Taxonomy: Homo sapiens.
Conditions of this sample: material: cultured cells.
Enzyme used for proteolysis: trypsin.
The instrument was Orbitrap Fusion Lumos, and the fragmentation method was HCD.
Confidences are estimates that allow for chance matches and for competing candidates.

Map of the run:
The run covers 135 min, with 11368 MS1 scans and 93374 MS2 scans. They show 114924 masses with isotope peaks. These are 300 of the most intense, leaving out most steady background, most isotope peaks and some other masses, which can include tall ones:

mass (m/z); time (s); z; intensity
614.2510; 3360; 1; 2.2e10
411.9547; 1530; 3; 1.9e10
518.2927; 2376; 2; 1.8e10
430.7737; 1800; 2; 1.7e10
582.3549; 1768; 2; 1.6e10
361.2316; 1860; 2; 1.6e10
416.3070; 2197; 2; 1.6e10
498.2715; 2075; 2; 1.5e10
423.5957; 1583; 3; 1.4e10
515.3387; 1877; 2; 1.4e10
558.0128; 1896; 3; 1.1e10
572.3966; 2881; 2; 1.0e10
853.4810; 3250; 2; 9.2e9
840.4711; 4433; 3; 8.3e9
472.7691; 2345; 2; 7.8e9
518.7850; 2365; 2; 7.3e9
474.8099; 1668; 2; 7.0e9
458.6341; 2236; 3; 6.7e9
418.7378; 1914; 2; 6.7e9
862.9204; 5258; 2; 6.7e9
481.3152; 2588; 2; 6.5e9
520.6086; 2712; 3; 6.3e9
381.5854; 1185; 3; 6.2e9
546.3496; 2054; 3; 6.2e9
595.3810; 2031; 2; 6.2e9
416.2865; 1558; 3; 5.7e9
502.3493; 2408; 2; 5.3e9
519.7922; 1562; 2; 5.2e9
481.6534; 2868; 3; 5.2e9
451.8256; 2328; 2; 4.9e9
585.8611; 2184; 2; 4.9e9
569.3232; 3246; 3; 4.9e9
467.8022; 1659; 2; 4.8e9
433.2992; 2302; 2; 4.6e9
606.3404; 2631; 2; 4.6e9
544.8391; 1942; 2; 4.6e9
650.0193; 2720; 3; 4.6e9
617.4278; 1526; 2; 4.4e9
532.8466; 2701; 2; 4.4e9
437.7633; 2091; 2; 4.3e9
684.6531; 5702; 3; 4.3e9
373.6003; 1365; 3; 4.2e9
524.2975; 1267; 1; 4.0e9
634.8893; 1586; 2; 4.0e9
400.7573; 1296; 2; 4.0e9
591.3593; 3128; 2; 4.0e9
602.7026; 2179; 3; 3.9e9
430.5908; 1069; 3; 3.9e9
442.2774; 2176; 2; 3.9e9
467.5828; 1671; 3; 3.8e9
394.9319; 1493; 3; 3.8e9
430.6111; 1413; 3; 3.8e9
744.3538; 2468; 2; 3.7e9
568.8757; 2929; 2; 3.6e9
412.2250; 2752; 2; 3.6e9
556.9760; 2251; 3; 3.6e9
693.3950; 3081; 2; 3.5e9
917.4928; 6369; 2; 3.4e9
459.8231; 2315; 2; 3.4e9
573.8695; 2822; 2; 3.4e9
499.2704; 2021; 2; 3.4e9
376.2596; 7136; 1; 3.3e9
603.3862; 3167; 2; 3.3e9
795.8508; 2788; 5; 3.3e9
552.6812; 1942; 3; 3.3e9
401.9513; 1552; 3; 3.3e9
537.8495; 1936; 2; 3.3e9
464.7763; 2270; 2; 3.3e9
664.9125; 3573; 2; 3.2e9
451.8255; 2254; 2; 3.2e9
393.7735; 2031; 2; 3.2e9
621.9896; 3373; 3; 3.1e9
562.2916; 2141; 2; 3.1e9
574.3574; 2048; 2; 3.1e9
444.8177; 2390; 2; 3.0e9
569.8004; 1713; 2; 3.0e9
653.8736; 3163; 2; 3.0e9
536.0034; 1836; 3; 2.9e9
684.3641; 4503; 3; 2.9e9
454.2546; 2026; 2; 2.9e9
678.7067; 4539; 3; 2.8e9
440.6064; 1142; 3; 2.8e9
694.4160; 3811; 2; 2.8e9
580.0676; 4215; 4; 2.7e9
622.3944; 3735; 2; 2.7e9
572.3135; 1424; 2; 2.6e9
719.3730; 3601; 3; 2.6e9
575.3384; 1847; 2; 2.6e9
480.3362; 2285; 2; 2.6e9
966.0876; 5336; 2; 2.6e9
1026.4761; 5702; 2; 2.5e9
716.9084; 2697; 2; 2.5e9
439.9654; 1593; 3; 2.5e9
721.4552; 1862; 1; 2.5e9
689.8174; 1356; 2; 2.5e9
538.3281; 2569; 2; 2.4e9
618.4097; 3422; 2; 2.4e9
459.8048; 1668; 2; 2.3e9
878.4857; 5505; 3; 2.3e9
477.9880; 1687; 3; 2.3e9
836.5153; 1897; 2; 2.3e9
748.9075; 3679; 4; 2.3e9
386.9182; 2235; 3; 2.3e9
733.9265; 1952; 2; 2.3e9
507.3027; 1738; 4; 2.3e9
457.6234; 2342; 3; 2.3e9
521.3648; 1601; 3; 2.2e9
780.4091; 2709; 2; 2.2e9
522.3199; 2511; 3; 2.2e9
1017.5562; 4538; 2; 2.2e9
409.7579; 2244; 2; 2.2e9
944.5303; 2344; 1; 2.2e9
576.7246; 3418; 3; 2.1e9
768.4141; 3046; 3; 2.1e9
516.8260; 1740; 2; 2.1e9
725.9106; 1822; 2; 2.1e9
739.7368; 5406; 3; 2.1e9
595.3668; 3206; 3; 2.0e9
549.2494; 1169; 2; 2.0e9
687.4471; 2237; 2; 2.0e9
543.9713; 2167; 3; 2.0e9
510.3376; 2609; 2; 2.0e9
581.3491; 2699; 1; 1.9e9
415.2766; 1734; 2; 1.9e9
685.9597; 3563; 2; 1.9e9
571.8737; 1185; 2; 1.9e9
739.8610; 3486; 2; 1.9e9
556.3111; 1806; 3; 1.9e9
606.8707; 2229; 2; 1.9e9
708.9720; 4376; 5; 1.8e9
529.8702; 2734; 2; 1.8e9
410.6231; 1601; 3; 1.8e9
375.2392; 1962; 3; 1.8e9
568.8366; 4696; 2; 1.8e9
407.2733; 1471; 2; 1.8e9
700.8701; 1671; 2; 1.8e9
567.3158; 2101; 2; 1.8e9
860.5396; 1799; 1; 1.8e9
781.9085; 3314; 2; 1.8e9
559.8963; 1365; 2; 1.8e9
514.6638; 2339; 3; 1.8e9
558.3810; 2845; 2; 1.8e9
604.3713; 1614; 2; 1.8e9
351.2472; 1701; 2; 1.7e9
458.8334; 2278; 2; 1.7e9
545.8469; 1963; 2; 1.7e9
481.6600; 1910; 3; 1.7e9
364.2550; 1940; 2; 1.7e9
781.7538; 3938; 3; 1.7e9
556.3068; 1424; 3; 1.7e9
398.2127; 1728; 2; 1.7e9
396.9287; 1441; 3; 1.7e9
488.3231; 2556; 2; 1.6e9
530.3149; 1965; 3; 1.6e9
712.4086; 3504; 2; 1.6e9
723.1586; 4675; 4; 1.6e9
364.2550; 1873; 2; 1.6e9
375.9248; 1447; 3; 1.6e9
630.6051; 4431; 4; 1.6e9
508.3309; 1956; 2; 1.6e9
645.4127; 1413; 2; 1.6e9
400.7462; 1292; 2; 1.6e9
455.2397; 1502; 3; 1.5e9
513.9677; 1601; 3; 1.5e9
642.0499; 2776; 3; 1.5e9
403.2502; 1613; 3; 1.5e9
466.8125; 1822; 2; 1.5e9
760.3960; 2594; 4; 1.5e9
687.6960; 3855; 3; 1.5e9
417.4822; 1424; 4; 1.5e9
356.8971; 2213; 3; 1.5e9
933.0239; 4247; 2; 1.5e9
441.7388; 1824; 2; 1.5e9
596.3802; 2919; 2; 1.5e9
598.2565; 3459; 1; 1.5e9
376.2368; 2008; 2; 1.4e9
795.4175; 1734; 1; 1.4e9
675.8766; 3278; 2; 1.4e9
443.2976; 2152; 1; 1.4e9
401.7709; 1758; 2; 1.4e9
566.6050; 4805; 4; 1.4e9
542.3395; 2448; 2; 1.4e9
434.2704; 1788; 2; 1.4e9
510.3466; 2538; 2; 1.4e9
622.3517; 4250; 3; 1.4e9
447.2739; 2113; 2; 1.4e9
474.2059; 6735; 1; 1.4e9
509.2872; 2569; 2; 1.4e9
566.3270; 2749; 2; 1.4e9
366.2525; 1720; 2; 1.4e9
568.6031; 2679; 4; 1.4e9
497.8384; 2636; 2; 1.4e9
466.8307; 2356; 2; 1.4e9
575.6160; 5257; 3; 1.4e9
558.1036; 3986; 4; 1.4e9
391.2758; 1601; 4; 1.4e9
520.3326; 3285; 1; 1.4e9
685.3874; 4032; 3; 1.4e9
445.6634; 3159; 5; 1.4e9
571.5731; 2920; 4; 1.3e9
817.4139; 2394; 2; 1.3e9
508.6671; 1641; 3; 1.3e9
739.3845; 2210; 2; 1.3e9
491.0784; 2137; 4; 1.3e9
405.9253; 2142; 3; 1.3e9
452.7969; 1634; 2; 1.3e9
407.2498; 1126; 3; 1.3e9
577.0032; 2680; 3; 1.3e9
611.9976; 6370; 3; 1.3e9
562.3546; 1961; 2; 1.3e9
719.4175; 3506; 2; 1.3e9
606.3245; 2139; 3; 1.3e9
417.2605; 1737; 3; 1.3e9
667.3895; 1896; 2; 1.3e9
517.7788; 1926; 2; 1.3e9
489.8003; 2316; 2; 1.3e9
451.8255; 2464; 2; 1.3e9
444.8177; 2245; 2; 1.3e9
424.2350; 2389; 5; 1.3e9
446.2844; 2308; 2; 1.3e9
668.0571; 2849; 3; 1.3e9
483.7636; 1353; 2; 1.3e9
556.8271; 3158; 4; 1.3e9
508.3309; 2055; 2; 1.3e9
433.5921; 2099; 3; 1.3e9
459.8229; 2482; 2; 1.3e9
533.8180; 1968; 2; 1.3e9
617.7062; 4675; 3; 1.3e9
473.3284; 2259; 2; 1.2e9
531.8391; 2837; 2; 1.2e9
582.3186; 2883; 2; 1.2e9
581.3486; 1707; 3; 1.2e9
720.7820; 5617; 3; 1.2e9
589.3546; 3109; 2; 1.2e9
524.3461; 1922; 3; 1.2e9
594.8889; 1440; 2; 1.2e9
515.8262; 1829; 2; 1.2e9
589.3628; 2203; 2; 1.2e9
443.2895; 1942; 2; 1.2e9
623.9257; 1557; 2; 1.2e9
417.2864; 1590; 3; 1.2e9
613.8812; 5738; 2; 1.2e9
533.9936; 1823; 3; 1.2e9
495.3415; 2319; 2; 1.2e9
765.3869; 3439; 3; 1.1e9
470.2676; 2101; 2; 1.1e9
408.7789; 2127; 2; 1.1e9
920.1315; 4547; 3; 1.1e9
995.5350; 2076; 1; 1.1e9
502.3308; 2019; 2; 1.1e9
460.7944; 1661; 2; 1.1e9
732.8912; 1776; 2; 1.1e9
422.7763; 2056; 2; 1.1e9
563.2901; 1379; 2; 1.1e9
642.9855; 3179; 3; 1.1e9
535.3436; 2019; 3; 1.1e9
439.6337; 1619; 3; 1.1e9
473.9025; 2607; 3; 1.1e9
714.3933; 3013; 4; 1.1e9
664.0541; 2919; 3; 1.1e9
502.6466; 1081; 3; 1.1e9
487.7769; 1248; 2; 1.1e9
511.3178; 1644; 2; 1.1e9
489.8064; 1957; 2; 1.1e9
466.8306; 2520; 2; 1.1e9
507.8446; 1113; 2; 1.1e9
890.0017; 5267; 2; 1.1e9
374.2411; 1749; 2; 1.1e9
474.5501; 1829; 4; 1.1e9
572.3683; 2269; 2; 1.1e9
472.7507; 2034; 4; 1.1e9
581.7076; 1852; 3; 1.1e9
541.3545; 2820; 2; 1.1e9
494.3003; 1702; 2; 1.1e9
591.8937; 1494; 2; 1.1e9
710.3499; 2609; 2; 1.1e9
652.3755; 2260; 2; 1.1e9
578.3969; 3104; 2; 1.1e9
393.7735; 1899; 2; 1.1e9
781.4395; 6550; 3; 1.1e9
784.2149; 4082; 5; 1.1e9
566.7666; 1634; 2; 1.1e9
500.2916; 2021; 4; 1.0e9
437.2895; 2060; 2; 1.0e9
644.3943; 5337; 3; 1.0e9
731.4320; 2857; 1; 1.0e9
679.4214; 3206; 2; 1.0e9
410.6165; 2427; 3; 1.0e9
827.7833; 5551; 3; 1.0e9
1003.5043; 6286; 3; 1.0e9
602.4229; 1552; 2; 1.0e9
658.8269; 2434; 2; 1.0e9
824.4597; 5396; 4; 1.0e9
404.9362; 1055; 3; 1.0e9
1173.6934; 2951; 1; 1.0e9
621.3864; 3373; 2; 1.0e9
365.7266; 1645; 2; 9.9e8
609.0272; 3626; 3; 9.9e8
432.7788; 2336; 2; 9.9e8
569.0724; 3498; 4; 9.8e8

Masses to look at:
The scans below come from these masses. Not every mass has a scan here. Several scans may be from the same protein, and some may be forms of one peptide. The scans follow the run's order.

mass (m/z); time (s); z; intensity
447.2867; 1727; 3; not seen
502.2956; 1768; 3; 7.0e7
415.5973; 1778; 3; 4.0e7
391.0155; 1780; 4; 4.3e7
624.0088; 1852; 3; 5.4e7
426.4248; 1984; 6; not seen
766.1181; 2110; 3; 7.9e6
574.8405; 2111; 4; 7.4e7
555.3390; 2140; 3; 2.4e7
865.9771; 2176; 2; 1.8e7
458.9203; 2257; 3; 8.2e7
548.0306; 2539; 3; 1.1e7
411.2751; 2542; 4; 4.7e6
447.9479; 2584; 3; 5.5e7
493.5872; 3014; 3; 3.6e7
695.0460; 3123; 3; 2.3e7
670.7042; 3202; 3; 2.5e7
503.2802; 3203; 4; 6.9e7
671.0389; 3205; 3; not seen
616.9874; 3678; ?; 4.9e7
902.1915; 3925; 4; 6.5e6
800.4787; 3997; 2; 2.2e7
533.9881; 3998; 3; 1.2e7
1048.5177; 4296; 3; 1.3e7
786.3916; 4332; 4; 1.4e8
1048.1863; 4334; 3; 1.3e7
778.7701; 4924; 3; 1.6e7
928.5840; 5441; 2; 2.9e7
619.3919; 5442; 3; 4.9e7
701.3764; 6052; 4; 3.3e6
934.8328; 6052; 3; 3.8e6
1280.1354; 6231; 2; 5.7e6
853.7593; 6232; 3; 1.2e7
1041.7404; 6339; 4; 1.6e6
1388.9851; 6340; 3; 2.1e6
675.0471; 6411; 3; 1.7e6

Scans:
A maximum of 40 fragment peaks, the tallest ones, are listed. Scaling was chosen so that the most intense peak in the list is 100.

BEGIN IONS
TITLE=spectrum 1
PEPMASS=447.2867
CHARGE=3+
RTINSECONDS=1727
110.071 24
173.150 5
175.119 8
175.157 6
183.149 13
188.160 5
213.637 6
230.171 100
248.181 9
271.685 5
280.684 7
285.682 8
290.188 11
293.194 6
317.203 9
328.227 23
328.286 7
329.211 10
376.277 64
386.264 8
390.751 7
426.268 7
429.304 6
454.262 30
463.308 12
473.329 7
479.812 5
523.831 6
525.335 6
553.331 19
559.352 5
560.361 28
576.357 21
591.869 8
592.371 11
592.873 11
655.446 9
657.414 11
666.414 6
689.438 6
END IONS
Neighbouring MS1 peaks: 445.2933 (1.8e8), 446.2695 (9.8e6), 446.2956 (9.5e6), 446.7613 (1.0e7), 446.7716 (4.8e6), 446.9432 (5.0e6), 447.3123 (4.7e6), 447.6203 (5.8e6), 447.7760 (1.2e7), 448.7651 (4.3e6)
Top hit: [TMT6plex]-RPSLPPSK[TMT6plex]
Confidence: 0.99
Source protein: Zinc finger CCCH domain-containing protein 14 (ZC3H14, Q6PJT7)
Explained peaks:
230.171 tag ion
376.277 y1
560.361 y3
553.331 b3-NH3
463.308 y2
657.414 y4
329.211 y4^2+
285.682 b3^2+
390.751 b5^2+
280.684 y3^2+
666.414 b4-NH3

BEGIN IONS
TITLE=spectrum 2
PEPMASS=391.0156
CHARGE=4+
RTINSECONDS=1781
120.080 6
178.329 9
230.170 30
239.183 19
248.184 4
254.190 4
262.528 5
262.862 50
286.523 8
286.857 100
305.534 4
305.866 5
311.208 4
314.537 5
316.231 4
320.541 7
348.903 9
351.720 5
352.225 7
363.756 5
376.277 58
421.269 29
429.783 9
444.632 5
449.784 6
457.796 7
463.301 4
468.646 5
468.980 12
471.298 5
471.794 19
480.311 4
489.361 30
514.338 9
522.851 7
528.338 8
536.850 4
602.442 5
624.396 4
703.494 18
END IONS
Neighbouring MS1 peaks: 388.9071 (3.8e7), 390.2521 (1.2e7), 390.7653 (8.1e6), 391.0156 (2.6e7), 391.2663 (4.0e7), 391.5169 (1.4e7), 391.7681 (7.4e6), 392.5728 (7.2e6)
Top hit: [TMT6plex]-RDK[TMT6plex]TLLK[TMT6plex]
Confidence: 0.70
Runners-up: anything else [0.30]
Source protein: U3 small nucleolar RNA-associated protein NOL7 (NOL7, Q9UMY1), if the peptide is right
Explained peaks:
286.857 b3^3+
376.277 y1
230.170 tag ion
489.361 y2
421.269 b3-NH3^2+
471.794 b4-NH3^2+
703.494 y4
429.783 b3^2+
528.338 b5-NH3^2+
320.541 b4^3+
602.442 y3
471.298 b4-H2O^2+
480.311 b4^2+
536.850 b5^2+

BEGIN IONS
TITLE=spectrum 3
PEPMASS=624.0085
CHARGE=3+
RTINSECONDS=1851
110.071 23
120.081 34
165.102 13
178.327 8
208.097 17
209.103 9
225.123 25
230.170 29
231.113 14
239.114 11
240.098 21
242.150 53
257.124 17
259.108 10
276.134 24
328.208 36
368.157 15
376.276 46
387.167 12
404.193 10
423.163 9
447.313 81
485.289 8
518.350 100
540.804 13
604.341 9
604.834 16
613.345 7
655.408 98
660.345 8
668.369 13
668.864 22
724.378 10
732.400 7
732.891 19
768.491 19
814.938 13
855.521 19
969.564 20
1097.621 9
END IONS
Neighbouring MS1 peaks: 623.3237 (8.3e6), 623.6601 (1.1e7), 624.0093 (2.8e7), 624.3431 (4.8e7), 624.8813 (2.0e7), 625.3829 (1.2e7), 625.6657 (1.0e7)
Top hit: LQFQQQQNSIHAAK[TMT6plex]
Confidence: 0.99
Source protein: Zinc finger CCCH domain-containing protein 14 (ZC3H14, Q6PJT7)
Explained peaks:
518.350 y3
655.408 y4
447.313 y2
242.150 b2
376.276 y1
328.208 y4^2+
120.081 immonium F
230.170 tag ion
225.123 b2-NH3
276.134 int(QF)
110.071 immonium H
668.864 y10-NH3^2+
969.564 y7
768.491 y5
855.521 y6
732.891 y11-NH3^2+
257.124 int(QQ)
604.834 y9-NH3^2+
540.804 y8-NH3^2+
668.369 y10-H2O^2+
814.938 y12^2+
404.193 int(QFQ)
1097.621 y8
604.341 y9-H2O^2+
209.103 int(HA)
485.289 y7^2+
732.400 y11-H2O^2+
613.345 y9^2+

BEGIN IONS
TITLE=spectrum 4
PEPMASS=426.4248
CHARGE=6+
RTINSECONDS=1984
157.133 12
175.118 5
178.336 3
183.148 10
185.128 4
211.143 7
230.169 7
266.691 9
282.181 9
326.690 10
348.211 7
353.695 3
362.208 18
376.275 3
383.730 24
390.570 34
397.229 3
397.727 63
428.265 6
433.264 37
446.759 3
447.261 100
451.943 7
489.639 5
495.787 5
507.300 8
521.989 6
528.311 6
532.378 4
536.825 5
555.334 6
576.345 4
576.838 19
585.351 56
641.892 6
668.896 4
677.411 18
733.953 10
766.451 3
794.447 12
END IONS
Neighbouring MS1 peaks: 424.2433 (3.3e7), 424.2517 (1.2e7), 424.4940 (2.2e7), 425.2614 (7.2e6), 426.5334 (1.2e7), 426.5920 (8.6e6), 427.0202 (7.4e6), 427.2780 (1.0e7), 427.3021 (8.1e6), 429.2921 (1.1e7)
Top hit: [TMT6plex]-RHEAAVPPLAIPSARPEK[TMT6plex]R
Confidence: 0.99
Source protein: Zinc finger CCCH domain-containing protein 14 (ZC3H14, Q6PJT7)
Explained peaks:
447.261 b6^2+
397.727 b5^2+
585.351 y8^2+
390.570 y8^3+
576.838 y8-NH3^2+
677.411 y10^2+
362.208 b4^2+
794.447 b5
157.133 int(LA-CO)
183.148 int(PL-CO)
326.690 b3^2+
733.953 y11^2+
266.691 y2^2+
282.181 int(PLA)
451.943 y10^3+
211.143 int(PL)
230.169 tag ion
641.892 y9^2+
528.311 y7-NH3^2+
521.989 y12^3+
428.265 y9^3+
489.639 y11^3+
536.825 y7^2+
495.787 b7^2+
175.118 y1
576.345 y8-H2O^2+
668.896 y10-NH3^2+
532.378 y2
185.128 int(LA)
353.695 b4-NH3^2+
766.451 a5

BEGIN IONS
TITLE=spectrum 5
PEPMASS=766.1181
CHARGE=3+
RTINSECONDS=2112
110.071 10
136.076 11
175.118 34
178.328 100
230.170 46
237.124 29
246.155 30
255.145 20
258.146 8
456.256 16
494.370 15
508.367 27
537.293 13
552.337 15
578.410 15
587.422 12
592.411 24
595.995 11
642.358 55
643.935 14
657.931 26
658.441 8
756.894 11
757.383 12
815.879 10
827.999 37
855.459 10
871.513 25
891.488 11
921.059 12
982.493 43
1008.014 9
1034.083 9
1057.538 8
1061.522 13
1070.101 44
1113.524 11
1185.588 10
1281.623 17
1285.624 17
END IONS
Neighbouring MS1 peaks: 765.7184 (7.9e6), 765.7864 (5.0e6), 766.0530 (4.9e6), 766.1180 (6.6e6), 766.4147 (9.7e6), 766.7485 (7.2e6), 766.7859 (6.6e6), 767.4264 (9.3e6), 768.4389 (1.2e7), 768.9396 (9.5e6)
Top hit: [TMT6plex]-K[TMT6plex]AK[TMT6plex]PAMPQDSVPSPR
Confidence: 0.99
Source protein: ATP-citrate synthase (ACLY, P53396)
Explained peaks:
642.358 y6
230.170 tag ion
982.493 y9
827.999 b9^2+
175.118 y1
508.367 b3^2+
657.931 b6^2+
871.513 b10^2+
592.411 b5^2+
255.145 y2-NH3
1281.623 y12
456.256 y4
757.383 y7
587.422 b1
921.059 b11^2+
1113.524 y10
855.459 y14^2+

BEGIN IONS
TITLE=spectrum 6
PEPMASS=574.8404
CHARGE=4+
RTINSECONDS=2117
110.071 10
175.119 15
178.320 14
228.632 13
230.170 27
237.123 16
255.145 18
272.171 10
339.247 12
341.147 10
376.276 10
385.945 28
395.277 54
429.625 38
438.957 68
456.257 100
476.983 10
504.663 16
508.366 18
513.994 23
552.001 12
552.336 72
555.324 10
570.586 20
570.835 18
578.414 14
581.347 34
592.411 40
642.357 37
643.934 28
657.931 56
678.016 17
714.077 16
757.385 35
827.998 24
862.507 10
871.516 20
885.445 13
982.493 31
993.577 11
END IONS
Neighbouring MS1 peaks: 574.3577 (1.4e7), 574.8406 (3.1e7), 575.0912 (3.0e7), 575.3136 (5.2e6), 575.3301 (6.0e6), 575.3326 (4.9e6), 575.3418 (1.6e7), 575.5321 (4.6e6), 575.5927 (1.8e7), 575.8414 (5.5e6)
Same neutral mass as scan 5, in a different charge state and at about the same time. The peaks in common include that scan's b6^2+, b9^2+, b10^2+, y1, y4, y6, y7 and y9.
Top hit: [TMT6plex]-K[TMT6plex]AK[TMT6plex]PAMPQDSVPSPR
Confidence: 0.99
Source protein: ATP-citrate synthase (ACLY, P53396)
Explained peaks:
456.257 y4
552.336 b9^3+
438.957 b6^3+
657.931 b6^2+
395.277 b5^3+
592.411 b5^2+
642.357 y6
757.385 y7
581.347 b10^3+
982.493 y9
230.170 tag ion
827.998 b9^2+
513.994 b8^3+
871.516 b10^2+
570.586 parent-NH3^4+
255.145 y2-NH3
508.366 b3^2+
570.835 parent-NH3^4+ 13C
175.119 y1
228.632 y4^2+
885.445 y8
339.247 b3^3+
341.147 int(PQD)
862.507 b10-H2O^2+
272.171 y2
555.324 y5

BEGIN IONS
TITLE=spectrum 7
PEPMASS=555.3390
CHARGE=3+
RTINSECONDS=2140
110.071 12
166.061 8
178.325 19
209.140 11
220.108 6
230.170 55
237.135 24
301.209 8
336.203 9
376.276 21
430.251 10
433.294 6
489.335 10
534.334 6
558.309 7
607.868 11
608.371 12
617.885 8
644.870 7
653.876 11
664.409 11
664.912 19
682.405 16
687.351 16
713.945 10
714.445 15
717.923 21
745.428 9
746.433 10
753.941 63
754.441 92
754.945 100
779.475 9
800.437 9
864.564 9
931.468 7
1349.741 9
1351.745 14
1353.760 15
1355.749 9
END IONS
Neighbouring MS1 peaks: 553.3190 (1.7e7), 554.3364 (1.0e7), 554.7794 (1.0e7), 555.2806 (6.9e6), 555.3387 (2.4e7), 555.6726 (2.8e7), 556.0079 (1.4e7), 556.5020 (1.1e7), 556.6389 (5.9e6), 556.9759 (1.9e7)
Top hit: [TMT6plex]-AEQEIMK[TMT6plex]K[TMT6plex]
Confidence: 0.99
Source protein: Insulin-like growth factor 2 mRNA-binding protein 1 (IGF2BP1, Q9NZI8)
Explained peaks:
230.170 tag ion
376.276 y1
682.405 y7^2+
687.351 b4
430.251 b2
489.335 y4^2+
800.437 b5
301.209 b1
617.885 y6^2+
558.309 b3
644.870 b7^2+
931.468 b6

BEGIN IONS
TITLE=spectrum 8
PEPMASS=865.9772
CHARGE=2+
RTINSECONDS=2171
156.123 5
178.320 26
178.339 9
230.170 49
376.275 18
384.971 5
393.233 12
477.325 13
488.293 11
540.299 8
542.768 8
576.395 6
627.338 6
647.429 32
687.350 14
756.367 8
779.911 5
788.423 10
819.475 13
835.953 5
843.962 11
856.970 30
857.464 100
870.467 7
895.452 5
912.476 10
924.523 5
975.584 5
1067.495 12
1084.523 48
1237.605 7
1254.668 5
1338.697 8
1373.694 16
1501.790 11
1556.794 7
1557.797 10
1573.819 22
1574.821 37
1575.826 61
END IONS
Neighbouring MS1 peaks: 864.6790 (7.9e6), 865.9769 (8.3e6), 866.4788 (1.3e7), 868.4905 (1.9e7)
Top hit: [TMT6plex]-YFSERGDAVTK[TMT6plex]
Confidence: 0.99
Source protein: Proteasome activator complex subunit 1 (PSME1, Q06323)
Explained peaks:
857.464 parent-NH3^2+
230.170 tag ion
1084.523 b7
647.429 y4
856.970 parent-H2O^2+
376.275 y1
819.475 y6
477.325 y2
1067.495 b7-NH3
393.233 b1
488.293 y7^2+
912.476 b5
542.768 b7^2+
1338.697 y10
540.299 b2
756.367 b4
1237.605 b9-NH3
627.338 b3
576.395 y3
895.452 b5-NH3
975.584 y7

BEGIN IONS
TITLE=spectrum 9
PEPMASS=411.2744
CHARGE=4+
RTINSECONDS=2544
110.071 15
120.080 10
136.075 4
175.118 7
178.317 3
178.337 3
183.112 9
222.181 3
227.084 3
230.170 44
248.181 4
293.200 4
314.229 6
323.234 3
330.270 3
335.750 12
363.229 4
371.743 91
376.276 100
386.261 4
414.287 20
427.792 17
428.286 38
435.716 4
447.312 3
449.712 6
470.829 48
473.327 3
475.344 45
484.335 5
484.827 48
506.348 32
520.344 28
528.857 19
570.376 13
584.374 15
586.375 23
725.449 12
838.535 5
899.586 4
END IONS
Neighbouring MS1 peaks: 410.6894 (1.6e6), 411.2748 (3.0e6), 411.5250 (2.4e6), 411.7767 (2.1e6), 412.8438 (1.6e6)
Top hit: [TMT6plex]-KIRDILAQVK[TMT6plex]
Confidence: 0.90
Runners-up: K[TMT6plex]IRDILAQVK[TMT6plex] [0.05]
The fragments leave the site open.
Source protein: Insulin-like growth factor 2 mRNA-binding protein 1 (IGF2BP1, Q9NZI8)
Explained peaks, taking the likeliest candidate:
376.276 y1
371.743 b4^2+
484.827 b6^2+
475.344 y2
230.170 tag ion
428.286 b5^2+
520.344 b7^2+
586.375 y8^2+
584.374 b8^2+
725.449 b4-NH3
314.229 b3^2+
838.535 b5-NH3
363.229 b4-NH3^2+
330.270 a1

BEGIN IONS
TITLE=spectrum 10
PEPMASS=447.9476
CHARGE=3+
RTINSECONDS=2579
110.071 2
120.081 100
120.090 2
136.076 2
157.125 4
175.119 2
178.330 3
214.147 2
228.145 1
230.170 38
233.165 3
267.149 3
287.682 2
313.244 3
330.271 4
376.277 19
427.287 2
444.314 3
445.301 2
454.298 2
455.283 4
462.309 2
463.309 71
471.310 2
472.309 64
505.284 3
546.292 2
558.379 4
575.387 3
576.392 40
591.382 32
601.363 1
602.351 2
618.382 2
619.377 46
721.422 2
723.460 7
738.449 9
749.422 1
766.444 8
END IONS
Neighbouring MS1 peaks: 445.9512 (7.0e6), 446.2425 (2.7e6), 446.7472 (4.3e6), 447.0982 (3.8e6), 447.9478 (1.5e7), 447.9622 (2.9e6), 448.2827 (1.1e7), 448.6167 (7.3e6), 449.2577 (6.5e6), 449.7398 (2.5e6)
Top hit: K[TMT6plex]NFFLSK[TMT6plex]
Confidence: 0.65
Runners-up: [TMT6plex]-KNFFLSK[TMT6plex] [0.25]
The fragments leave the site open.
Source protein: E3 ubiquitin-protein ligase RNF114 (RNF114, Q9Y508)
Explained peaks, taking the likeliest candidate:
120.081 immonium F
463.309 y2
472.309 b2
619.377 b3
576.392 y3
230.170 tag ion
591.382 a3
376.277 y1
738.449 a4
766.444 b4
723.460 y4
330.271 a1
558.379 y3-H2O
455.283 b2-NH3
444.314 a2
454.298 b2-H2O
602.351 b3-NH3
445.301 y2-H2O
749.422 b4-NH3
601.363 b3-H2O
228.145 b2-NH3^2+

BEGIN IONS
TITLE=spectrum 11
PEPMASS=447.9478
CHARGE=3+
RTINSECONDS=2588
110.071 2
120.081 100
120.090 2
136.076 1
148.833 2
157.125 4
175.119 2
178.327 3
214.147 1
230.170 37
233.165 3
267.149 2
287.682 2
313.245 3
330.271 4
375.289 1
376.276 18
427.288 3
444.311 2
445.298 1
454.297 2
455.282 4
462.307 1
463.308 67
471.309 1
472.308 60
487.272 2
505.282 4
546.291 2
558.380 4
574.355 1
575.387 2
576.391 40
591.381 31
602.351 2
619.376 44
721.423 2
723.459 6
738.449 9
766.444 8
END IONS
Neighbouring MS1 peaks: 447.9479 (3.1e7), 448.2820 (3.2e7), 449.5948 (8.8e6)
Top hit: K[TMT6plex]NFFLSK[TMT6plex]
Confidence: 0.70
Runners-up: [TMT6plex]-KNFFLSK[TMT6plex] [0.15]; anything else [0.15]
The fragments leave the site open.
Source protein: E3 ubiquitin-protein ligase RNF114 (RNF114, Q9Y508)
Explained peaks, taking the likeliest candidate:
120.081 immonium F
463.308 y2
472.308 b2
619.376 b3
576.391 y3
230.170 tag ion
591.381 a3
376.276 y1
738.449 a4
766.444 b4
723.459 y4
455.282 b2-NH3
330.271 a1
558.380 y3-H2O
444.311 a2
454.297 b2-H2O
602.351 b3-NH3
445.298 y2-H2O

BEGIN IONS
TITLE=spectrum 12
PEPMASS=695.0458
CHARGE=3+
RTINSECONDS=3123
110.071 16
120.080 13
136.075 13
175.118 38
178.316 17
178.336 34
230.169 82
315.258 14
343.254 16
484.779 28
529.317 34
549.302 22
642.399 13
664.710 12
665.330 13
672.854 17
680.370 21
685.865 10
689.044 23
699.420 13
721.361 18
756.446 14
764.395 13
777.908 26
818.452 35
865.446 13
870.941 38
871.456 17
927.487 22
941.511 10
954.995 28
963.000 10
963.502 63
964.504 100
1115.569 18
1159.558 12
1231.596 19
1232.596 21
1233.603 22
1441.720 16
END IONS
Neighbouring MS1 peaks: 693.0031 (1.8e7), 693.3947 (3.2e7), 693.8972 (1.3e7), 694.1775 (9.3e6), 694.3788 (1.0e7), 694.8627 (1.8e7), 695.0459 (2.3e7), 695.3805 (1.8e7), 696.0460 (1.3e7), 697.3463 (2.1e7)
Top hit: [TMT6plex]-LGEIGGTEEYK[TMT6plex]IC[Carbamidomethyl]R
Confidence: 0.99
Source protein: ATP-citrate synthase (ACLY, P53396)
Explained peaks:
230.169 tag ion
870.941 y13^2+
175.118 y1
818.452 b11^2+
529.317 b3
484.779 y5^2+
954.995 b13^2+
777.908 y11^2+
689.044 parent-H2O^3+
549.302 y6^2+
1115.569 b9
721.361 y10^2+
343.254 b1
1441.720 y10
756.446 b6
315.258 a1
642.399 b4
699.420 b5
136.075 immonium Y

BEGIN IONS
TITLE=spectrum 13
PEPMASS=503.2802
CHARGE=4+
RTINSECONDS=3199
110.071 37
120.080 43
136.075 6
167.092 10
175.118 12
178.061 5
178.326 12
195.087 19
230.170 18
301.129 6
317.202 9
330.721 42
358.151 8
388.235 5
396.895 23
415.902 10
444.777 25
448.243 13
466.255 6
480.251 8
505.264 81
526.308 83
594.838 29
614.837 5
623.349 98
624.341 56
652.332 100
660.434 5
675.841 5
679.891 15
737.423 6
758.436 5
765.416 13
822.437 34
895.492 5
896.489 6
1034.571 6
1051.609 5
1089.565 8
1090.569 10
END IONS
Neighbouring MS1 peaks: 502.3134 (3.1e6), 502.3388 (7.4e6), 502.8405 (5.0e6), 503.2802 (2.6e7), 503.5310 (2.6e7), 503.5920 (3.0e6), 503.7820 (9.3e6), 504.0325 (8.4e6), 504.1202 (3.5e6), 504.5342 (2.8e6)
Top hit: [TMT6plex]-SMGFIGHYLDQK[TMT6plex]R
Confidence: 0.99
Source protein: ATP-citrate synthase (ACLY, P53396)
Explained peaks:
652.332 b4
623.349 y8^2+
526.308 y6^2+
505.264 b3
624.341 a4
120.080 immonium F
330.721 y3^2+
110.071 immonium H
822.437 b6
594.838 y7^2+
444.777 y5^2+
396.895 y7^3+
195.087 int(GH)
230.170 tag ion
679.891 y9^2+
765.416 b5
448.243 b2
175.118 y1
415.902 y8^3+
167.092 int(GH-CO)
317.202 b1
358.151 int(GHY)
480.251 b7^2+
136.075 immonium Y
301.129 int(HY)
737.423 a5
614.837 y8-NH3^2+
1051.609 y6
660.434 y3
758.436 y4-NH3
388.235 y4^2+
675.841 b10^2+

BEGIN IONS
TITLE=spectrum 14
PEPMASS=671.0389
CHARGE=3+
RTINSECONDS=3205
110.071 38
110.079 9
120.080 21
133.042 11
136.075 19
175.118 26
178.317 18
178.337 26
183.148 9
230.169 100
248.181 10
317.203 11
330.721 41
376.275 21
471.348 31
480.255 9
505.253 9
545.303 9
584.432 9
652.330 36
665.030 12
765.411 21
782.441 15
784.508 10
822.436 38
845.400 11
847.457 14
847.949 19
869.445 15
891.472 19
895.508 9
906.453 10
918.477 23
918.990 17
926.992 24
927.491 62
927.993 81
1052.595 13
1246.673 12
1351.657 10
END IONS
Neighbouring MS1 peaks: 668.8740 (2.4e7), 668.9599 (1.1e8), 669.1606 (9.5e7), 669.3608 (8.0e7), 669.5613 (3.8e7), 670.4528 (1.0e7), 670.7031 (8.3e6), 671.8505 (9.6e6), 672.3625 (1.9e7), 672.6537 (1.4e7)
Top hit: [TMT6plex]-SMGFIGHYLDQK[TMT6plex]R with an M+1 precursor
Confidence: 0.90
Runners-up: [TMT6plex]-SMGFIGHYLDQ[Deamidated]K[TMT6plex]R [0.10]
The extra dalton could be deamidation or an isotope peak.
Source protein: ATP-citrate synthase (ACLY, P53396)
Explained peaks, taking the likeliest candidate:
230.169 tag ion
330.721 y3^2+
110.071 immonium H
822.436 b6
652.330 b4
175.118 y1
120.080 immonium F
765.411 b5
136.075 immonium Y
847.457 y12^2+
665.030 parent-NH3^3+
317.203 b1
480.255 b7^2+

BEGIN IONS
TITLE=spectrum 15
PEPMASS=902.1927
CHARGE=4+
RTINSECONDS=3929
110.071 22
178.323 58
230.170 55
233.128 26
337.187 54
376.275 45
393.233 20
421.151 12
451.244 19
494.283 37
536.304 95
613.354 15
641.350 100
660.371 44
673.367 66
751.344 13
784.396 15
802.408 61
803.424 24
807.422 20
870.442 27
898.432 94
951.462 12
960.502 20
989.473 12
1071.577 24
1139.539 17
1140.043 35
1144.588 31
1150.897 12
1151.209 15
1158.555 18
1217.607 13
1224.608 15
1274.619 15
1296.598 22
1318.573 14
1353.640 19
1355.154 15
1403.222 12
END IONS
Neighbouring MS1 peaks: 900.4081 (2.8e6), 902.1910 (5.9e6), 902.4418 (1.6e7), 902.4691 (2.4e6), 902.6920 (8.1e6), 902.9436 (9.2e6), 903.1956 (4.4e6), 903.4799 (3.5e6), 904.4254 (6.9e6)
Top hit: [TMT6plex]-YTFPC[Carbamidomethyl]PYC[Carbamidomethyl]PEK[TMT6plex]NFDQEGLVEHC[Carbamidomethyl]K[TMT6plex]
Confidence: 0.99
Source protein: E3 ubiquitin-protein ligase RNF114 (RNF114, Q9Y508)
Explained peaks:
641.350 b3
536.304 y2
898.432 b5
673.367 y3
802.408 y4
230.170 tag ion
337.187 y3^2+
376.275 y1
494.283 b2
1140.043 b14^2+ 13C
1144.588 y15^2+
870.442 a5
1071.577 y7
110.071 immonium H
1296.598 b17^2+
960.502 int(PEK[TMT6plex]NFD)
393.233 b1
451.244 y5^2+
1158.555 b7
1139.539 b14^2+
784.396 y4-H2O
1224.608 y16^2+
613.354 a3
1318.573 b8
421.151 int(C[Carbamidomethyl]PY)
951.462 b11^2+

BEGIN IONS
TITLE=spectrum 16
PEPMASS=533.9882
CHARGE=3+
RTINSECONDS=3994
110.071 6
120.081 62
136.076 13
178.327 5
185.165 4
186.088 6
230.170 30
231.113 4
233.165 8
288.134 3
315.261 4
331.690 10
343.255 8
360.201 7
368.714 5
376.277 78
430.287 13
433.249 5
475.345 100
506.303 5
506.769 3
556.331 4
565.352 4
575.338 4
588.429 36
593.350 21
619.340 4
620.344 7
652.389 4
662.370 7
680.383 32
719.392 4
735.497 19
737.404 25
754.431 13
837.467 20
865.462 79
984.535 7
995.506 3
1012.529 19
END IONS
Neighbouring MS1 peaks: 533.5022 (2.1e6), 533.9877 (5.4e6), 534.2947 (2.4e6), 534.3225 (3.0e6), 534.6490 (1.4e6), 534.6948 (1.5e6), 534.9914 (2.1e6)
Top hit: [TMT6plex]-ISYSGQFLVK[TMT6plex]
Confidence: 0.99
Source protein: Insulin-like growth factor 2 mRNA-binding protein 1 (IGF2BP1, Q9NZI8)
Explained peaks:
475.345 y2
865.462 b6
376.277 y1
120.081 immonium F
588.429 y3
680.383 b4
230.170 tag ion
737.404 b5
593.350 b3
837.467 a6
1012.529 b7
735.497 y4
136.076 immonium Y
430.287 b2
343.255 b1
984.535 a7
662.370 b4-H2O
186.088 int(GQ)
565.352 a3
315.261 a1
575.338 b3-H2O
652.389 a4
719.392 b5-H2O
995.506 b7-NH3

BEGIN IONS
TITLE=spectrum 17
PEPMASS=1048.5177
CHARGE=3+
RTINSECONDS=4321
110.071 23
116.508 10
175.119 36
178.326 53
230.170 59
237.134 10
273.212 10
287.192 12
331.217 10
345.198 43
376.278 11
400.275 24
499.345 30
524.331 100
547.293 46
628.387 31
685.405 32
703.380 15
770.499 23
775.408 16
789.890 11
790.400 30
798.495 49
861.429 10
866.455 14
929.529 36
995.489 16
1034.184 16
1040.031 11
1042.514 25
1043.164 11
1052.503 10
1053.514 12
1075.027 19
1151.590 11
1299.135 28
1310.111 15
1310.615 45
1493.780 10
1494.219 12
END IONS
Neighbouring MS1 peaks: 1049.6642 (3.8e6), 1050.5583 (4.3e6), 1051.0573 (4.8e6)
Top hit: unidentified

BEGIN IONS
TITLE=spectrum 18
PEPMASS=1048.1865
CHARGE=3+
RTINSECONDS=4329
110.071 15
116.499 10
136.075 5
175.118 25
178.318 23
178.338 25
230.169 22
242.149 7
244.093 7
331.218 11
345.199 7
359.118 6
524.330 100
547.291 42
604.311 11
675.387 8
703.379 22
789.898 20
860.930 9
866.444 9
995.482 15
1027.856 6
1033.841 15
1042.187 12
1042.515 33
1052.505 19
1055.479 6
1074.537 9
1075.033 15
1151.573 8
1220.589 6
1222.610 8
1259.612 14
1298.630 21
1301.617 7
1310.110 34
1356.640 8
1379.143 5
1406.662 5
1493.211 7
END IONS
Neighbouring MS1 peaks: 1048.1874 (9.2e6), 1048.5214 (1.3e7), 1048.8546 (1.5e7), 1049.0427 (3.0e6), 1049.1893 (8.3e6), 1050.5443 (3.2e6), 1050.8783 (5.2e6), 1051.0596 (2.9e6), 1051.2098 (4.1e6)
Top hit: [TMT6plex]-TTDGVYEGVAIGGDRYPGSTFMDHVLR
Confidence: 0.99
Source protein: ATP-citrate synthase (ACLY, P53396)
Explained peaks:
524.330 y4
547.291 b3
1310.110 b23^2+
1042.515 parent-NH3^3+
175.118 y1
703.379 b5
230.169 tag ion
1298.630 y24^2+
789.898 y13^2+
1052.505 b8
1075.033 y20^2+ 13C
110.071 immonium H
995.482 b7
1259.612 y11
1042.187 parent-H2O^3+
604.311 b4
331.218 b1
866.444 b6
860.930 b15^2+
1074.537 y20^2+
675.387 a5
1151.573 b9
1222.610 b10
242.149 int(AIG)
1220.589 y22^2+
136.075 immonium Y
1406.662 y26^2+

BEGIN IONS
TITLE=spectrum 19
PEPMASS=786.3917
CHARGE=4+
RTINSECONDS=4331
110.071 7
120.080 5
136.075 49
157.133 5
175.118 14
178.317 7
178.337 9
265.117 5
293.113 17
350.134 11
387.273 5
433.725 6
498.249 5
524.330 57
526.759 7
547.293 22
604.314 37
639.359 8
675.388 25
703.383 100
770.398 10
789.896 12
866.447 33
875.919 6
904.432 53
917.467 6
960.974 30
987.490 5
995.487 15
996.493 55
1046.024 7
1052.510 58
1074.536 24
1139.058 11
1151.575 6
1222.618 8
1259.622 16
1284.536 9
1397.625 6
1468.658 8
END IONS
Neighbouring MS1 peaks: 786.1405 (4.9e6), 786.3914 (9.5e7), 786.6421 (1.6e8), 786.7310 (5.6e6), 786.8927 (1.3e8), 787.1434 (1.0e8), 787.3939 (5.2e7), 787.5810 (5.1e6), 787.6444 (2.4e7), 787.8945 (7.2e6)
Same neutral mass as scan 18, in a different charge state and at about the same time. The peaks in common include scan 18's b8, b9, b10, y1, y4, y11, y13^2+ and y20^2+.
Top hit: [TMT6plex]-TTDGVYEGVAIGGDRYPGSTFMDHVLR
Confidence: 0.99
Source protein: ATP-citrate synthase (ACLY, P53396)
Explained peaks:
703.383 b5
1052.510 b8
524.330 y4
996.493 y18^2+
904.432 y16^2+
136.075 immonium Y
604.314 b4
866.447 b6
960.974 y17^2+
675.388 a5
1074.536 y20^2+
547.293 b3
293.113 int(YE)
1259.622 y11
995.487 b7
175.118 y1
789.896 y13^2+
350.134 int(YEG)
1139.058 y21^2+
770.398 y6
1222.618 b10
639.359 y5
110.071 immonium H
1046.024 y19^2+
1151.575 b9
917.467 y7
875.919 y15^2+
265.117 int(YE-CO)
987.490 y18-H2O^2+
387.273 y3
120.080 immonium F

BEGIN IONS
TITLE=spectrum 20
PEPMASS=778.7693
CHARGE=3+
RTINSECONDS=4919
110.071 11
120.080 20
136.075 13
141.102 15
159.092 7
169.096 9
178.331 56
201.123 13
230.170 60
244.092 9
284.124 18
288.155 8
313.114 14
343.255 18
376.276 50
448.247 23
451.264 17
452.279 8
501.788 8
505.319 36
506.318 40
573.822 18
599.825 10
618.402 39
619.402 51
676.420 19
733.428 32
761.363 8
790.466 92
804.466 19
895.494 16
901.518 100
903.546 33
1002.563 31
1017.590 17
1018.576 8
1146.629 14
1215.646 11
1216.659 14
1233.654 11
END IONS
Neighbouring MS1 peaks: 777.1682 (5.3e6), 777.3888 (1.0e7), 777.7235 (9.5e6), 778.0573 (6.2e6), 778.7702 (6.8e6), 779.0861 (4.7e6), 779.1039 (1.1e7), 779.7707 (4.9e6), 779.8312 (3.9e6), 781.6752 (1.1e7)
Top hit: [TMT6plex]-LYIGNLNESVTPADLEK[TMT6plex]
Confidence: 0.99
Source protein: Insulin-like growth factor 2 mRNA-binding protein 1 (IGF2BP1, Q9NZI8)
Explained peaks:
901.518 y6
790.466 b5
230.170 tag ion
619.402 b3
376.276 y1
506.318 b2
618.402 y3
505.319 y2
903.546 b6
733.428 y4
1002.563 y7
804.466 y5
676.420 b4
284.124 int(PAD)
343.255 b1
451.264 y6^2+
1017.590 b7
141.102 int(PA-CO)
1146.629 b8
1216.659 b9-H2O 13C
201.123 int(VT)
136.075 immonium Y
1215.646 b9-H2O
1233.654 b9
244.092 int(NE)
169.096 int(PA)
501.788 y7^2+
288.155 int(SVT)

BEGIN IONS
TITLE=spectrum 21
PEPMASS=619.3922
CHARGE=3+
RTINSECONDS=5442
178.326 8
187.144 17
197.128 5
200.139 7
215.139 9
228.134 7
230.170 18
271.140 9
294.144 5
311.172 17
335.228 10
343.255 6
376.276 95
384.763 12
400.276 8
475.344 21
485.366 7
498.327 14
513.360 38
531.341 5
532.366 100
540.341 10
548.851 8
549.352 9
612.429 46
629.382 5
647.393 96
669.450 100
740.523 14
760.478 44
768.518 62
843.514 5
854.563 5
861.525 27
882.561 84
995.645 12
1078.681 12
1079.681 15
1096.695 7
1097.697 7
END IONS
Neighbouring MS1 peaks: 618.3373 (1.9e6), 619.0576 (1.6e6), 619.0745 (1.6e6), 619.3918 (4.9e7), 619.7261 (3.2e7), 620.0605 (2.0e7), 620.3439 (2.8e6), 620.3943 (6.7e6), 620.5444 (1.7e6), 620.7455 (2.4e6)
Top hit: [TMT6plex]-LGLVGVNLTLDGVK[TMT6plex]
Confidence: 0.99
Source protein: ATP-citrate synthase (ACLY, P53396)
Explained peaks:
532.366 y3
669.450 b5
647.393 y4
376.276 y1
882.561 b7
768.518 b6
612.429 b4
760.478 y5
513.360 b3
861.525 y6
475.344 y2
230.170 tag ion
187.144 int(LT-CO)
1079.681 b9-H2O 13C
740.523 a6
1078.681 b9-H2O
995.645 b8
215.139 int(LT)
271.140 int(GVN)
400.276 b2
1097.697 b9 13C
228.134 int(NL)
485.366 a3
200.139 int(NL-CO)
1096.695 b9
343.255 b1
629.382 y4-H2O
197.128 int(LT-H2O)
843.514 y6-H2O
854.563 a7

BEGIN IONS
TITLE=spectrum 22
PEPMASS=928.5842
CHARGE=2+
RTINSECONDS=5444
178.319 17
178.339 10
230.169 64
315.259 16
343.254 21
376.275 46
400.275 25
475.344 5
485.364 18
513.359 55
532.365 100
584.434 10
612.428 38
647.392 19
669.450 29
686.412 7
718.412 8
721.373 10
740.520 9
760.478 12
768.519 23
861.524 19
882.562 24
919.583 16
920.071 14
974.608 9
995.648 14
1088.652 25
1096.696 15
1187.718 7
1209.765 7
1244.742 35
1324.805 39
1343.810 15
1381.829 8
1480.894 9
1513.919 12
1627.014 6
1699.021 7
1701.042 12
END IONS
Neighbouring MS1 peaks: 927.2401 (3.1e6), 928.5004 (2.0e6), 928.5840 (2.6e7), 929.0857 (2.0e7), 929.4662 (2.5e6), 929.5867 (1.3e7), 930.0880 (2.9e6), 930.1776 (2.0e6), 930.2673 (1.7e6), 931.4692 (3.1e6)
The same neutral mass as scan 21, at another charge and at about the same time. Recurring here: scan 21's b8, b9, y1, y2, y3, y4, y5 and y6.
Top hit: [TMT6plex]-LGLVGVNLTLDGVK[TMT6plex]
Confidence: 0.99
Source protein: ATP-citrate synthase (ACLY, P53396)
Explained peaks:
532.365 y3
230.169 tag ion
513.359 b3
376.275 y1
1324.805 b11
612.428 b4
1244.742 y10
669.450 b5
400.275 b2
1088.652 y8
882.562 b7
768.519 b6
343.254 b1
861.524 y6
647.392 y4
485.364 a3
315.259 a1
919.583 parent-H2O^2+
1343.810 y11
1096.696 b9
920.071 parent-NH3^2+
995.648 b8
760.478 y5
1513.919 y13
584.434 a4
740.520 a6
1480.894 b13
974.608 y7
1381.829 b12
1187.718 y9
475.344 y2

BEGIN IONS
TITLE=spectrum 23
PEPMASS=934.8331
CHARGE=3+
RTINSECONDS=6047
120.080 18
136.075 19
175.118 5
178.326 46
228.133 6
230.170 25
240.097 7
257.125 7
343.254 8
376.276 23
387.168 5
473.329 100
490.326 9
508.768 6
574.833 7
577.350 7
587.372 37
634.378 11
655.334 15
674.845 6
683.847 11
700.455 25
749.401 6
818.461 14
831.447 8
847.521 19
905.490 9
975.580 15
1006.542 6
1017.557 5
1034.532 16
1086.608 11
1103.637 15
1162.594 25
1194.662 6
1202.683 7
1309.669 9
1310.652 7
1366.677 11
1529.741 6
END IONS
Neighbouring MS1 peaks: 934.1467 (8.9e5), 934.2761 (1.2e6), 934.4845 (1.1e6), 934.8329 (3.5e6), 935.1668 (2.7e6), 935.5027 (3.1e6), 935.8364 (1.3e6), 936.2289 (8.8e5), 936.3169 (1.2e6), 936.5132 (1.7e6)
Top hit: [TMT6plex]-IFSGPSSEQFGYAVQQFINPK[TMT6plex]
Confidence: 0.99
Source protein: Integrin alpha-2 (ITGA2, P17301)
Explained peaks:
473.329 y2
587.372 y3
1162.594 b9
230.170 tag ion
700.455 y4
376.276 y1
136.075 immonium Y
847.521 y5
120.080 immonium F
1034.532 b8
1103.637 y7
975.580 y6
818.461 b6
1366.677 b11
634.378 b4
1086.608 y7-NH3
490.326 b2
905.490 b7
1309.669 b10
343.254 b1
577.350 b3
257.125 int(QQ)
1006.542 a8
1529.741 b12
228.133 int(VQ)

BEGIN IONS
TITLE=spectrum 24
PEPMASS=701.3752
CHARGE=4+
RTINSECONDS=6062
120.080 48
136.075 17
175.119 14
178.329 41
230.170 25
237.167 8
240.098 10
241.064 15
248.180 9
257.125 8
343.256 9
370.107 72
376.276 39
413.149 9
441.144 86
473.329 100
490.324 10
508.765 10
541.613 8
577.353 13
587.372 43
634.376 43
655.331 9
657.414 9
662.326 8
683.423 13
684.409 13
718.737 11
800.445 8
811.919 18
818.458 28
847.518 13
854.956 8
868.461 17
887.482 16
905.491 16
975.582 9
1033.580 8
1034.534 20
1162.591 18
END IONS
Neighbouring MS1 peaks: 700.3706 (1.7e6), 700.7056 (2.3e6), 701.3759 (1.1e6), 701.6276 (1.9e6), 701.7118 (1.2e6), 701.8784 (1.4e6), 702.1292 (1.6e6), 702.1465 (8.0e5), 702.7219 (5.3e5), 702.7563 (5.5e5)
The same neutral mass as scan 23, in a different charge state and at about the same time. The peaks in common include scan 23's b7, b8, b9, y1, y2, y3, y5 and y6.
Top hit: [TMT6plex]-IFSGPSSEQFGYAVQQFINPK[TMT6plex]
Confidence: 0.99
Source protein: Integrin alpha-2 (ITGA2, P17301)
Explained peaks:
473.329 y2
120.080 immonium F
587.372 y3
634.376 b4
376.276 y1
818.458 b6
230.170 tag ion
1034.534 b8
1162.591 b9
136.075 immonium Y
887.482 b7-H2O
905.491 b7
683.423 y4-NH3
847.518 y5
577.353 b3
490.324 b2
975.582 y6
343.256 b1
237.167 y2^2+
800.445 b6-H2O
257.125 int(QQ)

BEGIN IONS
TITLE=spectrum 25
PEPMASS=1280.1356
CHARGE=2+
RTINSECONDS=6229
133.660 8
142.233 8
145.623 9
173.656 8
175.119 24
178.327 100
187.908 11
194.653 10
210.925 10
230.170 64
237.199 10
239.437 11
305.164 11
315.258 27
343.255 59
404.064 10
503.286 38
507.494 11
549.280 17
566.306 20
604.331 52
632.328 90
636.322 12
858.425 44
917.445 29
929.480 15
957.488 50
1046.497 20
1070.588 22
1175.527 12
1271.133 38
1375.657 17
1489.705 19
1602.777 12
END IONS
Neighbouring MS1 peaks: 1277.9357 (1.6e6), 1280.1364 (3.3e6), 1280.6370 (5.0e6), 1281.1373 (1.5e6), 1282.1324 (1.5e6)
Top hit: [TMT6plex]-LC[Carbamidomethyl]EPEVLNSLEETYSPFFR
Confidence: 0.99
Source protein: Zinc finger CCCH domain-containing protein 14 (ZC3H14, Q6PJT7)
Explained peaks:
632.328 b3
230.170 tag ion
343.255 b1
604.331 a3
957.488 b6
858.425 b5
503.286 b2
1271.133 parent-H2O^2+
917.445 y7
315.258 a1
175.119 y1
1070.588 b7
1046.497 y8
566.306 y4
1489.705 y12
549.280 y4-NH3
1375.657 y11
636.322 y5-NH3
1602.777 y13
1175.527 y9
305.164 y2-NH3

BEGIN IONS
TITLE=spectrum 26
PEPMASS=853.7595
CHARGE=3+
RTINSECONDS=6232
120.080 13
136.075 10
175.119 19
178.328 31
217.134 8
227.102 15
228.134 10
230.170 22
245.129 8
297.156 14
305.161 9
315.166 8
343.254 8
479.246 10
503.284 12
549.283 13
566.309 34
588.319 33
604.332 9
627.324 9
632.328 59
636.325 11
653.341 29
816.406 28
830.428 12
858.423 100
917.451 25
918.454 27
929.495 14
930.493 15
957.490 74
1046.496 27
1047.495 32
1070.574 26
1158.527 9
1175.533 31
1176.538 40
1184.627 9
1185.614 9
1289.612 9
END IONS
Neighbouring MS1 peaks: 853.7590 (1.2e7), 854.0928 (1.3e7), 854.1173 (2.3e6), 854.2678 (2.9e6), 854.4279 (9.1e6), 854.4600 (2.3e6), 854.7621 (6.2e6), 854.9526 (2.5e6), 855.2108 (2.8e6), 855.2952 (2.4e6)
The same neutral mass as scan 25, in a different charge state and at about the same time. Shared peaks include scan 25's b5, b6, b7, y1, y4, y7, y8 and y9.
Top hit: [TMT6plex]-LC[Carbamidomethyl]EPEVLNSLEETYSPFFR
Confidence: 0.99
Source protein: Zinc finger CCCH domain-containing protein 14 (ZC3H14, Q6PJT7)
Explained peaks:
858.423 b5
957.490 b6
632.328 b3
1176.538 y9 13C
566.309 y4
1047.495 y8 13C
1175.533 y9
653.341 y5
816.406 y6
918.454 y7 13C
1046.496 y8
1070.574 b7
917.451 y7
230.170 tag ion
175.119 y1
227.102 int(EP)
930.493 a6 13C
297.156 int(LNS-H2O)
929.495 a6
549.283 y4-NH3
120.080 immonium F
830.428 a5
503.284 b2
228.134 int(LN)
136.075 immonium Y
1184.627 b8
305.161 y2-NH3
604.332 a3
217.134 int(PF-CO)
343.254 b1
245.129 int(PF)
315.166 int(LNS)

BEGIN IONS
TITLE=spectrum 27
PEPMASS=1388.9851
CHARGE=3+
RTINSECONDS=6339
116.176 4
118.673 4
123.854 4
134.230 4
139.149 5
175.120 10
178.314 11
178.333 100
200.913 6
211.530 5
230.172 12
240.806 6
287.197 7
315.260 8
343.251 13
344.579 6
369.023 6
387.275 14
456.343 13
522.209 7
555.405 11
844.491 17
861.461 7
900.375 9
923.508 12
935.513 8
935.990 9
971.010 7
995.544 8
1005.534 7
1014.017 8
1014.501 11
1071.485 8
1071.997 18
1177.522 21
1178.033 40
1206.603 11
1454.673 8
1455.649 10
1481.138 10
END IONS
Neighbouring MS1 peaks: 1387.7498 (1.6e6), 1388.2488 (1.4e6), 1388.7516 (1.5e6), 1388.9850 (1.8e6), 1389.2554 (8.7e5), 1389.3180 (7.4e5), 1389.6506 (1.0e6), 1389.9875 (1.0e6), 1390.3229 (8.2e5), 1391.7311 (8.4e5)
Top hit: [TMT6plex]-LIVC[Carbamidomethyl]GMTSN[Deamidated]GFTIADPDDRGMLDMC[Carbamidomethyl]GFDTGALDVIR with an M+1 precursor
Confidence: 0.90
Source protein: RNA-binding protein RO60 (RO60, P10155)
Explained peaks:
1178.033 y21^2+ 13C
1177.522 y21^2+
844.491 y8
387.275 y3
343.251 b1
456.343 b2
230.172 tag ion
1206.603 b9
555.405 b3
175.120 y1
315.260 a1
1454.673 y13
1071.485 y19^2+

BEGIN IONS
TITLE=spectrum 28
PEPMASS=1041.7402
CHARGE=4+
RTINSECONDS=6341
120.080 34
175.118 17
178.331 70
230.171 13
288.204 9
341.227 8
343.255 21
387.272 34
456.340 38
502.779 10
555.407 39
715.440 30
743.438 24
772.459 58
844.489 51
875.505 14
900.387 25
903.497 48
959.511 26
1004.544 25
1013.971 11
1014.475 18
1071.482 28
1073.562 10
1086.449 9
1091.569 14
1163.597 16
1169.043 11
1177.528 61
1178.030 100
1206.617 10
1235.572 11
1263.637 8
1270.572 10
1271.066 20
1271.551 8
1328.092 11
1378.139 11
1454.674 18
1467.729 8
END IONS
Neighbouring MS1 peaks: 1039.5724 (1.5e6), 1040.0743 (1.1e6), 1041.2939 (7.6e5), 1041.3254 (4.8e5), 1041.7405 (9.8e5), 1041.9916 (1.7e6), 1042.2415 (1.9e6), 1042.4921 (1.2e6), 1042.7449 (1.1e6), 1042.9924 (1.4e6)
Top hit: [TMT6plex]-LIVC[Carbamidomethyl]GMTSN[Deamidated]GFTIADPDDRGMLDMC[Carbamidomethyl]GFDTGALDVIR
Confidence: 0.90
Source protein: RNA-binding protein RO60 (RO60, P10155)
Explained peaks:
1178.030 y21^2+ 13C
1177.528 y21^2+
772.459 b5
844.489 y8
903.497 b6
555.407 b3
456.340 b2
387.272 y3
120.080 immonium F
715.440 b4
1071.482 y19^2+
959.511 y9
1004.544 b7
743.438 y7
343.255 b1
1271.066 y23^2+ 13C
1014.475 y18^2+ 13C
1454.674 y13
175.118 y1
1163.597 y11
875.505 a6
1091.569 b8
230.171 tag ion
1013.971 y18^2+
1206.617 b9
1270.572 y23^2+
1073.562 b8-H2O
288.204 y2
1263.637 b10

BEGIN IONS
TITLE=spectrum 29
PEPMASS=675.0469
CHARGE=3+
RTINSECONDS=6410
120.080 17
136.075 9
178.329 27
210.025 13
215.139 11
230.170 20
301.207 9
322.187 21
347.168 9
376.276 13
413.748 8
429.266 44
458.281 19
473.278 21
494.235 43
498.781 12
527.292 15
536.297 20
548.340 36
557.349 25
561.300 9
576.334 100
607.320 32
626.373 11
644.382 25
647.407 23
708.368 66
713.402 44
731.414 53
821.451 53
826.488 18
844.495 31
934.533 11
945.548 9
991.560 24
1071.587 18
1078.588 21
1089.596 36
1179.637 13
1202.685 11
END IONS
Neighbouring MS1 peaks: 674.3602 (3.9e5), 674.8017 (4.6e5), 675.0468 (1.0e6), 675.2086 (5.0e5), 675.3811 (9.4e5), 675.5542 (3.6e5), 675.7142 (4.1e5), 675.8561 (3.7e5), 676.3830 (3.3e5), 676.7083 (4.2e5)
Top hit: [TMT6plex]-DLVSSLTSGLLTIGDRF
Confidence: 0.99
Source protein: ATP-citrate synthase (ACLY, P53396)
Explained peaks:
708.368 y6
731.414 b5
821.451 y7
713.402 b5-H2O
494.235 y4
1089.596 b9
607.320 y5
844.495 b6
557.349 b3
644.382 b4
991.560 y9
322.187 y2
1078.588 y10
230.170 tag ion
458.281 b2
826.488 b6-H2O
1071.587 b9-H2O
120.080 immonium F
1179.637 y11
1202.685 b10
934.533 y8
626.373 b4-H2O
215.139 int(LT)
945.548 b7

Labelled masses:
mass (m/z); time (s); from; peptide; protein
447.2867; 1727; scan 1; [TMT6plex]-RPSLPPSK[TMT6plex]; ZC3H14
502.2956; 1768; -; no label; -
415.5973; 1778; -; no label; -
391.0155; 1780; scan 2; [TMT6plex]-RDK[TMT6plex]TLLK[TMT6plex] (uncertain); NOL7, if the peptide is right
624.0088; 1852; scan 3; LQFQQQQNSIHAAK[TMT6plex]; ZC3H14
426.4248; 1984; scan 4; [TMT6plex]-RHEAAVPPLAIPSARPEK[TMT6plex]R; ZC3H14
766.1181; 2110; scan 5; [TMT6plex]-K[TMT6plex]AK[TMT6plex]PAMPQDSVPSPR; ACLY
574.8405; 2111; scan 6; [TMT6plex]-K[TMT6plex]AK[TMT6plex]PAMPQDSVPSPR; ACLY
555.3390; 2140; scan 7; [TMT6plex]-AEQEIMK[TMT6plex]K[TMT6plex]; IGF2BP1
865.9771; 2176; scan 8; [TMT6plex]-YFSERGDAVTK[TMT6plex]; PSME1
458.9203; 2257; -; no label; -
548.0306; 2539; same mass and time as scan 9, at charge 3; [TMT6plex]-KIRDILAQVK[TMT6plex] (site uncertain); IGF2BP1
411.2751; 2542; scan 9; [TMT6plex]-KIRDILAQVK[TMT6plex] (site uncertain); IGF2BP1
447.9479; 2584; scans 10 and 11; K[TMT6plex]NFFLSK[TMT6plex] (site uncertain); RNF114
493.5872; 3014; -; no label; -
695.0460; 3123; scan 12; [TMT6plex]-LGEIGGTEEYK[TMT6plex]IC[Carbamidomethyl]R; ACLY
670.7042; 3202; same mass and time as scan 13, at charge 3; [TMT6plex]-SMGFIGHYLDQK[TMT6plex]R; ACLY
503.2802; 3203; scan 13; [TMT6plex]-SMGFIGHYLDQK[TMT6plex]R; ACLY
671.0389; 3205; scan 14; [TMT6plex]-SMGFIGHYLDQK[TMT6plex]R with an M+1 precursor; ACLY
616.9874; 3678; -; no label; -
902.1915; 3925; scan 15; [TMT6plex]-YTFPC[Carbamidomethyl]PYC[Carbamidomethyl]PEK[TMT6plex]NFDQEGLVEHC[Carbamidomethyl]K[TMT6plex]; RNF114
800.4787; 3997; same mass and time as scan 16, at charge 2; [TMT6plex]-ISYSGQFLVK[TMT6plex]; IGF2BP1
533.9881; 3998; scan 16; [TMT6plex]-ISYSGQFLVK[TMT6plex]; IGF2BP1
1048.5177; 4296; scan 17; no label; -
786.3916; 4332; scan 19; [TMT6plex]-TTDGVYEGVAIGGDRYPGSTFMDHVLR; ACLY
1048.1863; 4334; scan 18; [TMT6plex]-TTDGVYEGVAIGGDRYPGSTFMDHVLR; ACLY
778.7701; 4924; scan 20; [TMT6plex]-LYIGNLNESVTPADLEK[TMT6plex]; IGF2BP1
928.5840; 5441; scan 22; [TMT6plex]-LGLVGVNLTLDGVK[TMT6plex]; ACLY
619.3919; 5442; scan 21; [TMT6plex]-LGLVGVNLTLDGVK[TMT6plex]; ACLY
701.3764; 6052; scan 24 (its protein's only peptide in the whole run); [TMT6plex]-IFSGPSSEQFGYAVQQFINPK[TMT6plex]; ITGA2 (rests on one peptide)
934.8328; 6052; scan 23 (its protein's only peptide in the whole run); [TMT6plex]-IFSGPSSEQFGYAVQQFINPK[TMT6plex]; ITGA2 (rests on one peptide)
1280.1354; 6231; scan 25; [TMT6plex]-LC[Carbamidomethyl]EPEVLNSLEETYSPFFR; ZC3H14
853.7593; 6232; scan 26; [TMT6plex]-LC[Carbamidomethyl]EPEVLNSLEETYSPFFR; ZC3H14
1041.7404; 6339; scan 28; [TMT6plex]-LIVC[Carbamidomethyl]GMTSN[Deamidated]GFTIADPDDRGMLDMC[Carbamidomethyl]GFDTGALDVIR; RO60
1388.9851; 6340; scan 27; [TMT6plex]-LIVC[Carbamidomethyl]GMTSN[Deamidated]GFTIADPDDRGMLDMC[Carbamidomethyl]GFDTGALDVIR with an M+1 precursor; RO60
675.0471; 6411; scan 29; [TMT6plex]-DLVSSLTSGLLTIGDRF; ACLY

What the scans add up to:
- Scans 1, 3, 4, 25 and 26: 4 peptides of Zinc finger CCCH domain-containing protein 14 (ZC3H14, Q6PJT7). These scans cover residues 109-127, 232-245, 260-278 and 341-348 of its 736 residues.
- Scans 5, 6, 12, 13, 14, 18, 19, 21, 22 and 29: 6 peptides of ATP-citrate synthase (ACLY, P53396). These scans cover residues 69-82, 469-483, 677-703, 716-729, 919-935 and 1066-1078 of its 1101 residues.
- Scans 7, 9, 16 and 20: 4 peptides of Insulin-like growth factor 2 mRNA-binding protein 1 (IGF2BP1, Q9NZI8). These scans cover residues 4-20, 27-36, 339-346 and 552-561 of its 577 residues.
- Scans 10, 11 and 15: 2 peptides of E3 ubiquitin-protein ligase RNF114 (RNF114, Q9Y508). These scans cover residues 96-102 and 139-161 of its 228 residues.